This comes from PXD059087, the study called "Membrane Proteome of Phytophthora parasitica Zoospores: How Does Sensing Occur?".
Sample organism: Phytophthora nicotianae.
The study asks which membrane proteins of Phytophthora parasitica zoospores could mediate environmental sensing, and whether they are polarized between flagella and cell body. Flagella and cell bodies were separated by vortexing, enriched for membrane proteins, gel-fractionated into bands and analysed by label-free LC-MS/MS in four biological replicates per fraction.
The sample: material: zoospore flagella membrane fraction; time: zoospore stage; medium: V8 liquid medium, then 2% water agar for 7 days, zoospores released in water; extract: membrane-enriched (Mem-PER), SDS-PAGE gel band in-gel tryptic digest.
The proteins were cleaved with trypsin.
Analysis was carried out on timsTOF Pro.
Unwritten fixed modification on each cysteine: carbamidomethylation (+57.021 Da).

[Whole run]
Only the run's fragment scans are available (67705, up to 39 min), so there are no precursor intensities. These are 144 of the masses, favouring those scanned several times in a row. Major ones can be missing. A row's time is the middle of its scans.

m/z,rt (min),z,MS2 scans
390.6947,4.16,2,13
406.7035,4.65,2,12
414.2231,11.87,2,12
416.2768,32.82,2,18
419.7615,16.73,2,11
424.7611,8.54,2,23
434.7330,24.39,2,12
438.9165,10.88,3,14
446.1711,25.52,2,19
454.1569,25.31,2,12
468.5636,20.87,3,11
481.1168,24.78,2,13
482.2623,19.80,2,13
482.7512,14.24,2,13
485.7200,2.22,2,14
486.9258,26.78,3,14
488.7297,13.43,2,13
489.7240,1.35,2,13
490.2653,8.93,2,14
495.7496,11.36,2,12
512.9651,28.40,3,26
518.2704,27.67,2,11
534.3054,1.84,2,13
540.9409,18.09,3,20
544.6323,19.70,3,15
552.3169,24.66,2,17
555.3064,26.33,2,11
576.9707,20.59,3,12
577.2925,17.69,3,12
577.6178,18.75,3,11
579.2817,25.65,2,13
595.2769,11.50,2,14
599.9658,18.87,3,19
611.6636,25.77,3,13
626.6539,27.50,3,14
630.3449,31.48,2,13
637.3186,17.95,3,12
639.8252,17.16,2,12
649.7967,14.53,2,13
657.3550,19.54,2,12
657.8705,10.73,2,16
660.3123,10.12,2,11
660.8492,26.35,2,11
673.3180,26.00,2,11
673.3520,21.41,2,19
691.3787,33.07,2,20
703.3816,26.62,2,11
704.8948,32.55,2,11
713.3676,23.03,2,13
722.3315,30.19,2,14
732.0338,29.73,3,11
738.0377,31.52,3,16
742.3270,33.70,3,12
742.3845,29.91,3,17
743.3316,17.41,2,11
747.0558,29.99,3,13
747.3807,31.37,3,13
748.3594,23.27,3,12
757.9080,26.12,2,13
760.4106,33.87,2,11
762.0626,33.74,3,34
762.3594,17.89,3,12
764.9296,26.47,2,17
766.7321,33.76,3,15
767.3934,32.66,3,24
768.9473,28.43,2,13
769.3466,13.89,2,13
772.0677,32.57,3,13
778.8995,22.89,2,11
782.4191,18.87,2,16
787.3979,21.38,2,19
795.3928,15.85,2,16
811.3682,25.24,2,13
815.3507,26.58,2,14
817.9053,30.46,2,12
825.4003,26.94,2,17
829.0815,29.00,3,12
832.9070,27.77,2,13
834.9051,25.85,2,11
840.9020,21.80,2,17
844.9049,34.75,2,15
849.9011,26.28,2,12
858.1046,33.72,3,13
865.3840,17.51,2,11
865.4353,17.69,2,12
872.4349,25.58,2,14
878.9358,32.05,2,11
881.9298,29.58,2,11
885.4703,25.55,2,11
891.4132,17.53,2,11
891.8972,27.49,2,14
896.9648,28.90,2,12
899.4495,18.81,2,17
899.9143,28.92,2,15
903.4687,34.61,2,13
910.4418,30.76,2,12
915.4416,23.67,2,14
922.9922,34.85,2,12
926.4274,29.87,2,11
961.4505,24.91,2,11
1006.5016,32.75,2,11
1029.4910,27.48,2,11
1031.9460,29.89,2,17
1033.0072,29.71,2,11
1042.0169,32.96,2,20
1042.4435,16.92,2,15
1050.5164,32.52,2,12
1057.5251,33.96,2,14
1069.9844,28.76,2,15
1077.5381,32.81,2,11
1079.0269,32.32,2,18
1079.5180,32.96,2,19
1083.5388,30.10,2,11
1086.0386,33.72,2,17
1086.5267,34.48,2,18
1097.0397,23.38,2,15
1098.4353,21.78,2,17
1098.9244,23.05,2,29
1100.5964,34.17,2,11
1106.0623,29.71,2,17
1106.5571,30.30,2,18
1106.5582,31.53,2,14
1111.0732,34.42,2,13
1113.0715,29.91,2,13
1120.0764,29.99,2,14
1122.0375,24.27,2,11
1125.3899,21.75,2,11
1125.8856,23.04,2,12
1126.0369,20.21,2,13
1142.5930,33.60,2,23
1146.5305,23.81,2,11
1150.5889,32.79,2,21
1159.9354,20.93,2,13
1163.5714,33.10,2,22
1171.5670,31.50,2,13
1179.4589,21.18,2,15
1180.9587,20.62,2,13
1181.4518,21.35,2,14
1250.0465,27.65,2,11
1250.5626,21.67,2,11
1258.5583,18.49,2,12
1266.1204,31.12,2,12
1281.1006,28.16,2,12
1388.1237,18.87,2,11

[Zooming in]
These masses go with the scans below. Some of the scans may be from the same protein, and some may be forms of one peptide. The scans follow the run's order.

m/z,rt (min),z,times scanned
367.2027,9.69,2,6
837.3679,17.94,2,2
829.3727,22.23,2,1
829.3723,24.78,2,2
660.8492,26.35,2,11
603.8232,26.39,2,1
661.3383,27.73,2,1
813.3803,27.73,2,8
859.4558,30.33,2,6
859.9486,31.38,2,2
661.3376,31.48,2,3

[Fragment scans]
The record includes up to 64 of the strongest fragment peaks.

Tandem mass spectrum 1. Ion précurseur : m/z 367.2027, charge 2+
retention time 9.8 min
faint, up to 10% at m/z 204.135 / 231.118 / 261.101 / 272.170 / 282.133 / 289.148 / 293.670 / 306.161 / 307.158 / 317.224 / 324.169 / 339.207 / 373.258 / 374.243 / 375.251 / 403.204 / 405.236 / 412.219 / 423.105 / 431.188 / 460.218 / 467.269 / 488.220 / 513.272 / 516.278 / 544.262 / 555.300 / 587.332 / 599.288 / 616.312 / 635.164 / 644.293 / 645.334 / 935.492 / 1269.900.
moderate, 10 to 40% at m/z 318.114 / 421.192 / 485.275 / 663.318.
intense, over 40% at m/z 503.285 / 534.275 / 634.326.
Ion assignments:
204.135,y2
317.224,y3
374.243,y4
503.285,y5
634.326,y6
231.118,b2
485.275,y5-H2O
616.312,y6-H2O
318.114,int MEG
Best match: VMEGLGK
Confidence: 95%
Competing matches: -
Source protein: Calcium-transporting ATPase (AM587_10007130, A0A0W8DZR8)

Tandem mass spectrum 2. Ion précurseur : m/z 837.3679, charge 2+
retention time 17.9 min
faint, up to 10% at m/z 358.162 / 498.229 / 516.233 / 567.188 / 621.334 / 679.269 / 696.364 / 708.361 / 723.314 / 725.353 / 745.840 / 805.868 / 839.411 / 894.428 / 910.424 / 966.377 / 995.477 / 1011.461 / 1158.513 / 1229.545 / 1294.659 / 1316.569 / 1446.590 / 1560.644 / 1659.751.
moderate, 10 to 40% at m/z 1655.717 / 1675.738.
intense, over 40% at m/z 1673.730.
Ion assignments:
621.334,y5
708.361,y6
894.428,y8
995.477,y9
1158.513,y10
1229.545,y11
1316.569,y12
723.314,y13 2+
1560.644,y14
358.162,b3
516.233,b5
679.269,b6
966.377,b9
498.229,b5-H2O
1673.730,prec
Best match: LDESAM(+31.99)TGESDLM(+15.99)VK
Confidence: 90%
Competing matches: -
Source protein: Calcium-transporting ATPase (AM587_10007130, A0A0W8DZR8)

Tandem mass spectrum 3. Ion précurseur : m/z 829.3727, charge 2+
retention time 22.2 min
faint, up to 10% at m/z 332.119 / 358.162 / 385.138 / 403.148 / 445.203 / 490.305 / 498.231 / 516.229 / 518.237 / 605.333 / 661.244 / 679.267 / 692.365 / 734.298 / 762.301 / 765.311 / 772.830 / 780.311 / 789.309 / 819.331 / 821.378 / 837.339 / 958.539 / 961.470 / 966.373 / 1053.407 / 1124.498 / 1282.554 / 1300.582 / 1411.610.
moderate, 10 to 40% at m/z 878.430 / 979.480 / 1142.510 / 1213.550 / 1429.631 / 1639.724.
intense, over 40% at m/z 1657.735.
Against scan 2, the neutral mass is about 15.99 Da lighter. The peaks in common include scan 2's b3, b5, b6 and b9. Shifted by that mass: that scan's y5 to 605.333, y6 to 692.365, y8 to 878.430, y9 to 979.480, y10 to 1142.510.
Ion assignments:
490.305,y4
605.333,y5
692.365,y6
878.430,y8
979.480,y9
1142.510,y10
1213.550,y11
1300.582,y12
1429.631,y13
772.830,y14 2+
358.162,b3
516.229,b5
679.267,b6
780.311,b7
837.339,b8
966.373,b9
1053.407,b10
961.470,y9-H2O
1124.498,y10-H2O
1282.554,y12-H2O
1411.610,y13-H2O
661.244,b6-H2O
762.301,b7-H2O
819.331,b8-H2O
1657.735,prec
403.148,int DESA
Best match: LDESAM(+31.99)TGESDLMVK
Confidence: 90%
Competing matches: -
Source protein: Calcium-transporting ATPase (AM587_10007130, A0A0W8DZR8)

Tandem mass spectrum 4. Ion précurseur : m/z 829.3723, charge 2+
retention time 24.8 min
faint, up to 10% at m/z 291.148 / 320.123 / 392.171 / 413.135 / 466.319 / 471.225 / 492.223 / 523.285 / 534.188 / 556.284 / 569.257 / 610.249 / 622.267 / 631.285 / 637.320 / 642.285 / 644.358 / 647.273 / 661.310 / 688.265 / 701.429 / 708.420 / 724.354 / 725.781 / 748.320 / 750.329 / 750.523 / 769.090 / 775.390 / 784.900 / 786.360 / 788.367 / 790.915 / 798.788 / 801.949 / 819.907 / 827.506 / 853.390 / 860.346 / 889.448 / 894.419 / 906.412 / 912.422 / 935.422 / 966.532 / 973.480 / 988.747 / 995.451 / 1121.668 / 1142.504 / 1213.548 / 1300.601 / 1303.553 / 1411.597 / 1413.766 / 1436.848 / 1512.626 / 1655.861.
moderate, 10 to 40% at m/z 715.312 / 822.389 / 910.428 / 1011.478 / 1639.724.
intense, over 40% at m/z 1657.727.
The same precursor as scan 3, but 3 min later. A modification may sit on another residue here, which would move the fragments between the two sites. Recurring here: scan 3's y10, y11 and y12.
Ion assignments:
637.320,y5
724.354,y6
853.390,y7
910.428,y8
1011.478,y9
1142.504,y10
1213.548,y11
1300.601,y12
715.312,y13 2+
647.273,b6
748.320,b7
642.285,y12-NH3 2+
1411.597,y13-H2O
1657.727,prec
Best match: LDESAMTGESDLM(+31.99)VK
Confidence: 85%
Competing matches: -
Source protein: Calcium-transporting ATPase (AM587_10007130, A0A0W8DZR8)

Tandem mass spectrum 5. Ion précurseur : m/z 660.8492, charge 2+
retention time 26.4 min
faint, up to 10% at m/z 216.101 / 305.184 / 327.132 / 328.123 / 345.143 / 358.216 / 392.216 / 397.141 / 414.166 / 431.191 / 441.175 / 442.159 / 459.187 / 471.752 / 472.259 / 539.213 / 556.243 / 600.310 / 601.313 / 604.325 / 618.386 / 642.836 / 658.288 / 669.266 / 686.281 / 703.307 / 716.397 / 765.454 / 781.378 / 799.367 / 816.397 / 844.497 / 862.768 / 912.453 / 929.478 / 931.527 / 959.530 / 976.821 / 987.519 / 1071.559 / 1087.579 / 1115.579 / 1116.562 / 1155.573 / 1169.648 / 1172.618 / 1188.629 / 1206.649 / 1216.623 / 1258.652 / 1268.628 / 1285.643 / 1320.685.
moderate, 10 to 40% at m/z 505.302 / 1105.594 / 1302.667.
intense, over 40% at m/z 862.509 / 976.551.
Ion assignments:
305.184,y3
392.216,y4
505.302,y5
618.386,y6
765.454,y7
862.509,y8
976.551,y9
1105.594,y10
1206.649,y11
216.101,b2
345.143,b3
459.187,b4
556.243,b5
703.307,b6
816.397,b7
929.478,b8
844.497,y8-H2O
959.530,y9-NH3
1087.579,y10-H2O
1188.629,y11-H2O
327.132,b3-H2O
441.175,b4-H2O
442.159,b4-NH3
539.213,b5-NH3
686.281,b6-NH3
799.367,b7-NH3
912.453,b8-NH3
431.191,a4
1320.685,prec
358.216,int PFL
472.259,int NPFL
Best match: NTENPFLLSGTK
Confidence: 99%
Competing matches: -
Source protein: Calcium-transporting ATPase (AM587_10007130, A0A0W8DZR8)

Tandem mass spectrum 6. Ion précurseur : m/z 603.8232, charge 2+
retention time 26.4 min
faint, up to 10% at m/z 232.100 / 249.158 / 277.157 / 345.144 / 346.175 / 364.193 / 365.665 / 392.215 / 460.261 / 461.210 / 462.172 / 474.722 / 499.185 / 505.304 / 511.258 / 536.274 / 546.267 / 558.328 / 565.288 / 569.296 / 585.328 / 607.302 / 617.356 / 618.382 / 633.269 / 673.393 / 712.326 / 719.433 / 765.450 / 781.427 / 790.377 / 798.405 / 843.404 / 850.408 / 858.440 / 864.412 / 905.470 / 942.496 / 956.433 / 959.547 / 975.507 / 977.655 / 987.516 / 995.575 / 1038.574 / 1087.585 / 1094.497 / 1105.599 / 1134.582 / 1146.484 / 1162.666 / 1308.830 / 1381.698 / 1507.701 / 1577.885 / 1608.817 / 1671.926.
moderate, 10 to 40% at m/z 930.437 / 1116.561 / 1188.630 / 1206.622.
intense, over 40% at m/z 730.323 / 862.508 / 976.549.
Relative to scan 5, this peptide measures about 114.05 Da lighter. Recurring here: scan 5's y4, y5, y6, y7, y8, y9 and y10. Shifted by that mass: scan 5's b4 to 345.144 (b3 here).
Ion assignments:
392.215,y4
505.304,y5
618.382,y6
765.450,y7
862.508,y8
976.549,y9
1105.599,y10
345.144,b3
1087.585,y10-H2O
798.405,b7-NH3
558.328,int PFLLS
Best match: TENPFLLSGTK
Confidence: 99%
Competing matches: -
Source protein: Calcium-transporting ATPase (AM587_10007130, A0A0W8DZR8)

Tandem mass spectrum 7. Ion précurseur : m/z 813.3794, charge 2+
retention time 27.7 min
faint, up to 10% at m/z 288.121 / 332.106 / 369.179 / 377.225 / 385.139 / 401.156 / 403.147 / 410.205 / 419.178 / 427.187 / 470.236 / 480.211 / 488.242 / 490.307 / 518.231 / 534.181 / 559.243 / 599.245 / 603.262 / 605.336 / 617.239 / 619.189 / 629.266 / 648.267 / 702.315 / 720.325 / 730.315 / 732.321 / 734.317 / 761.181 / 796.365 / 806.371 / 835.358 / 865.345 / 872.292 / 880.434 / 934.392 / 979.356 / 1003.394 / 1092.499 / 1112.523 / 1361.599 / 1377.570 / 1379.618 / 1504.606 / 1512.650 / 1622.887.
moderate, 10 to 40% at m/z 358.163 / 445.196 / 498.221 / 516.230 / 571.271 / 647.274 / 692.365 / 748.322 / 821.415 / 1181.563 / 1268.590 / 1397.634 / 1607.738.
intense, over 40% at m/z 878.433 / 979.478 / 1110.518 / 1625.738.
Relative to scan 4, the neutral mass is about 31.99 Da lighter. Shared peaks include scan 4's b6 and b7. Shifted by that mass: that scan's y5 to 605.336, y6 to 692.365, y7 to 821.415, y8 to 878.433, y9 to 979.478.
Ion assignments:
377.225,y3
490.307,y4
605.336,y5
692.365,y6
821.415,y7
878.433,y8
979.478,y9
1110.518,y10
1181.563,y11
1268.590,y12
1397.634,y13
1512.650,y14
358.163,b3
445.196,b4
516.230,b5
647.274,b6
748.322,b7
934.392,b9
1092.499,y10-H2O
1379.618,y13-H2O
427.187,b4-H2O
498.221,b5-H2O
629.266,b6-H2O
730.315,b7-H2O
1003.394,b10-H2O
720.325,a7
1625.738,prec
288.121,int ESA
403.147,int DESA
Best match: LDESAMTGESDLMVK
Confidence: 99%
Competing matches: -
Source protein: Calcium-transporting ATPase (AM587_10007130, A0A0W8DZR8)

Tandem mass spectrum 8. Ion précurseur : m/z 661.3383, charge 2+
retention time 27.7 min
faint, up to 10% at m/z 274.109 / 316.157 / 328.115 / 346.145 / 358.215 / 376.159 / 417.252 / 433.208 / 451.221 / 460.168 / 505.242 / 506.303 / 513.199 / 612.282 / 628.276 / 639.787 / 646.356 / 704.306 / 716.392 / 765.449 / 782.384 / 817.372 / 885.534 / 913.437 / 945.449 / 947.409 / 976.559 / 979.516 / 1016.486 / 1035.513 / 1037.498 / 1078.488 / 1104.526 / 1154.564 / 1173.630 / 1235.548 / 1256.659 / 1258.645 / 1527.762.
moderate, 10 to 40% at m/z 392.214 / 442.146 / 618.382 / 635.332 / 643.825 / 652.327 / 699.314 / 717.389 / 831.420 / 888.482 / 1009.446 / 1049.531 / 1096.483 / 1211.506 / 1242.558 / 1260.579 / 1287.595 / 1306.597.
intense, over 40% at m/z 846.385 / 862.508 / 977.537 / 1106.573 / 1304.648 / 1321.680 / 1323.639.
Against scan 5, this peptide measures about 0.98 Da heavier. Shared peaks include that scan's y4, y6, y7 and y8. Shifted by that mass: that scan's b4 to 460.168, b7 to 817.372, y9 to 977.537, y10 to 1106.573.
Ion assignments:
392.214,y4
618.382,y6
765.449,y7
862.508,y8
977.537,y9
1106.573,y10
460.168,b4
817.372,b7
328.115,b3-NH3
913.437,b8-NH3
652.327,prec-H2O 2+
358.215,int PFL
Best match: NTEN(+0.98)PFLLSGTK
Confidence: 98%
Competing matches: -
Source protein: Calcium-transporting ATPase (AM587_10007130, A0A0W8DZR8)

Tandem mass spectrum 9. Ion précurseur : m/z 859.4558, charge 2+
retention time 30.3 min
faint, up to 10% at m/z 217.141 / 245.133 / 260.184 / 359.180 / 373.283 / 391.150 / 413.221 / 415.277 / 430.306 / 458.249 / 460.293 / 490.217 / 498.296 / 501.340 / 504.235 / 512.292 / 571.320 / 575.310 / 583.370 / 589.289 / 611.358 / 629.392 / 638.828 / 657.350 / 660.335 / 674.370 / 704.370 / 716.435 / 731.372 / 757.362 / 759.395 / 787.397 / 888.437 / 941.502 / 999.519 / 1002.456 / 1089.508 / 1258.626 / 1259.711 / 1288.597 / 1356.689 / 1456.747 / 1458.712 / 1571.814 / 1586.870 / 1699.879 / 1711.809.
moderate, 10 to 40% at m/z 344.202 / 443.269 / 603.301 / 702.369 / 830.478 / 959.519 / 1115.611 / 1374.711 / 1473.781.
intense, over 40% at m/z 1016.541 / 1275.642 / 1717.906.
Ion assignments:
373.283,y3
430.306,y4
501.340,y5
716.435,y7
830.478,y8
959.519,y9
1016.541,y10
1115.611,y11
1275.642,y12
1374.711,y13
1473.781,y14
1586.870,y15
245.133,b2
344.202,b3
443.269,b4
603.301,b5
702.369,b6
759.395,b7
888.437,b8
1089.508,b10
1288.597,b12
1458.712,b14
1571.814,b15
941.502,y9-H2O
999.519,y10-NH3
1258.626,y12-NH3
1356.689,y13-H2O
1456.747,y14-NH3
217.141,a2
415.277,a4
575.310,a5
1717.906,prec
458.249,int VVCV
Best match: MLVVCVGENSQAGIIK
Confidence: 99%
Competing matches: -
Source protein: Calcium-transporting ATPase (AM587_10007130, A0A0W8DZR8)

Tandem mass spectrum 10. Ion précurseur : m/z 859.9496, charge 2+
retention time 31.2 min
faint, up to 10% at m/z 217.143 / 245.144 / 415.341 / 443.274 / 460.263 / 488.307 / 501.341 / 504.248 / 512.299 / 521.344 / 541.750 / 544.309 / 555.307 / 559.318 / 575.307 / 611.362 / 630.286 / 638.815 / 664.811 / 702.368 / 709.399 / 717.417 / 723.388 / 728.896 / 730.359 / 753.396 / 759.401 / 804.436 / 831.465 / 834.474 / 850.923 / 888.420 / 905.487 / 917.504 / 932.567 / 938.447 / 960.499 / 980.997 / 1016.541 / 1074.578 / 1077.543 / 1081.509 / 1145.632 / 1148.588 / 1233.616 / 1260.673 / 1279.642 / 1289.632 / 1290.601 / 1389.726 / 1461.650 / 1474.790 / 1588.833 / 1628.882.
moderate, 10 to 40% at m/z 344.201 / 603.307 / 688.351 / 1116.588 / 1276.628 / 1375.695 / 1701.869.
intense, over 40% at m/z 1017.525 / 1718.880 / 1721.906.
Relative to scan 9, the neutral mass is about 0.99 Da heavier. Recurring here: scan 9's b3, b4, b5, b6, b7, b8 and y5. Moved by the same mass: that scan's y7 to 717.417, y8 to 831.465, y9 to 960.499, y10 to 1017.525, y11 to 1116.588.
Ion assignments:
501.341,y5
717.417,y7
831.465,y8
960.499,y9
1017.525,y10
1116.588,y11
1276.628,y12
638.815,y12 2+
1375.695,y13
688.351,y13 2+
344.201,b3
443.274,b4
603.307,b5
702.368,b6
759.401,b7
888.420,b8
575.307,a5
1718.880,prec
Best match: MLVVCVGENSQ(+0.98)AGIIK
Confidence: 95%
Competing matches: -
Source protein: Calcium-transporting ATPase (AM587_10007130, A0A0W8DZR8)

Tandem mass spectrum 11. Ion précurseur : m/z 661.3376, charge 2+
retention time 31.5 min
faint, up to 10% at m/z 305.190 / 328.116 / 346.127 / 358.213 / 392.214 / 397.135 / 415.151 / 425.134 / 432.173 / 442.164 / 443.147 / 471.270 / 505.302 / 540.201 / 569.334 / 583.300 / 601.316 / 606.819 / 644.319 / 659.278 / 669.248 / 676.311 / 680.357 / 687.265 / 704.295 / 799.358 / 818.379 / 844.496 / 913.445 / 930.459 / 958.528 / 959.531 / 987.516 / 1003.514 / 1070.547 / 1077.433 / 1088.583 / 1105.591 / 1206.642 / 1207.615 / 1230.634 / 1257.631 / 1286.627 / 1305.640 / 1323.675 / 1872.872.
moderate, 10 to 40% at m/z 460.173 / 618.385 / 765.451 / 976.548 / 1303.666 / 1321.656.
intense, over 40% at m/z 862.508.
The same precursor as scan 8, but 4 min later. A modification may sit on another residue here, which would move the fragments between the two sites. The peaks in common include scan 8's b4, y4, y6, y7 and y8.
Ion assignments:
392.214,y4
505.302,y5
618.385,y6
765.451,y7
862.508,y8
976.548,y9
1105.591,y10
1206.642,y11
346.127,b3
460.173,b4
704.295,b6
930.459,b8
844.496,y8-H2O
958.528,y9-H2O
959.531,y9-NH3
1088.583,y10-NH3
328.116,b3-H2O
442.164,b4-H2O
443.147,b4-NH3
540.201,b5-NH3
687.265,b6-NH3
799.358,b7-H2O
913.445,b8-NH3
432.173,a4
358.213,int PFL
Best match: N(+0.98)TENPFLLSGTK
Confidence: 98%
Competing matches: -
Source protein: Calcium-transporting ATPase (AM587_10007130, A0A0W8DZR8)

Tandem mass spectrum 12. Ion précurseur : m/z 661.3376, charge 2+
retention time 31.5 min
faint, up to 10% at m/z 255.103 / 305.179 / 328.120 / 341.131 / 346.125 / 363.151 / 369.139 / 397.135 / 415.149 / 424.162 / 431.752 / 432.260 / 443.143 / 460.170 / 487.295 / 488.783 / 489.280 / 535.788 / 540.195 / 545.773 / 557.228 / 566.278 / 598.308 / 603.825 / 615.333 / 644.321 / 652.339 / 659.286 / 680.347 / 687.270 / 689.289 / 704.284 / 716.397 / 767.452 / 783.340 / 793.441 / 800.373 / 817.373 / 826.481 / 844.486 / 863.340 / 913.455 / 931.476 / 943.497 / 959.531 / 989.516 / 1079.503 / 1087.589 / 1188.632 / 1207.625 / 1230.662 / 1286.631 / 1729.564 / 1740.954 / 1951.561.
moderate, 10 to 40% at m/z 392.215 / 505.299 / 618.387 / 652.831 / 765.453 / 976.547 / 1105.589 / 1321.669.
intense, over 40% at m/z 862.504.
Same precursor as scan 11 and at about the same time. The peaks in common include scan 11's b6, y4, y5, y6, y7, y8, y9 and y10.
Ion assignments:
305.179,y3
392.215,y4
505.299,y5
618.387,y6
765.453,y7
862.504,y8
431.752,y8 2+
976.547,y9
488.783,y9 2+
1105.589,y10
603.825,y11 2+
346.125,b3
460.170,b4
557.228,b5
704.284,b6
817.373,b7
487.295,y5-H2O
844.486,y8-H2O
959.531,y9-NH3
1087.589,y10-H2O
1188.632,y11-H2O
328.120,b3-H2O
443.143,b4-NH3
540.195,b5-NH3
687.270,b6-NH3
652.339,prec-H2O 2+
652.831,prec-NH3 2+
1321.669,prec
Best match: N(+0.98)TENPFLLSGTK
Confidence: 95%
Competing matches: -
Source protein: Calcium-transporting ATPase (AM587_10007130, A0A0W8DZR8)

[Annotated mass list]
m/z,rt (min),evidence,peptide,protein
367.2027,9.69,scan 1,VMEGLGK,Calcium-transporting ATPase (A0A0W8DZR8)
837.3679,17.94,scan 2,LDESAM(+31.99)TGESDLM(+15.99)VK,Calcium-transporting ATPase (A0A0W8DZR8)
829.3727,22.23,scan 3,LDESAM(+31.99)TGESDLMVK,Calcium-transporting ATPase (A0A0W8DZR8)
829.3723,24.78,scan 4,LDESAMTGESDLM(+31.99)VK,Calcium-transporting ATPase (A0A0W8DZR8)
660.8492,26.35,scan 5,NTENPFLLSGTK,Calcium-transporting ATPase (A0A0W8DZR8)
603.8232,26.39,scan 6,TENPFLLSGTK,Calcium-transporting ATPase (A0A0W8DZR8)
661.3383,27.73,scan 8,NTEN(+0.98)PFLLSGTK,Calcium-transporting ATPase (A0A0W8DZR8)
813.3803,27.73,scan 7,LDESAMTGESDLMVK,Calcium-transporting ATPase (A0A0W8DZR8)
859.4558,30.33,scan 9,MLVVCVGENSQAGIIK,Calcium-transporting ATPase (A0A0W8DZR8)
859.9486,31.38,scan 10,MLVVCVGENSQ(+0.98)AGIIK,Calcium-transporting ATPase (A0A0W8DZR8)
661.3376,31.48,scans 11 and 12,N(+0.98)TENPFLLSGTK,Calcium-transporting ATPase (A0A0W8DZR8)

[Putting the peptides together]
- Scans 1, 2, 3, 4, 5, 6, 7, 8, 9, 10, 11 and 12: 5 peptides of Calcium-transporting ATPase (AM587_10007130, A0A0W8DZR8). These scans cover residues 205-254 of its 1048 residues.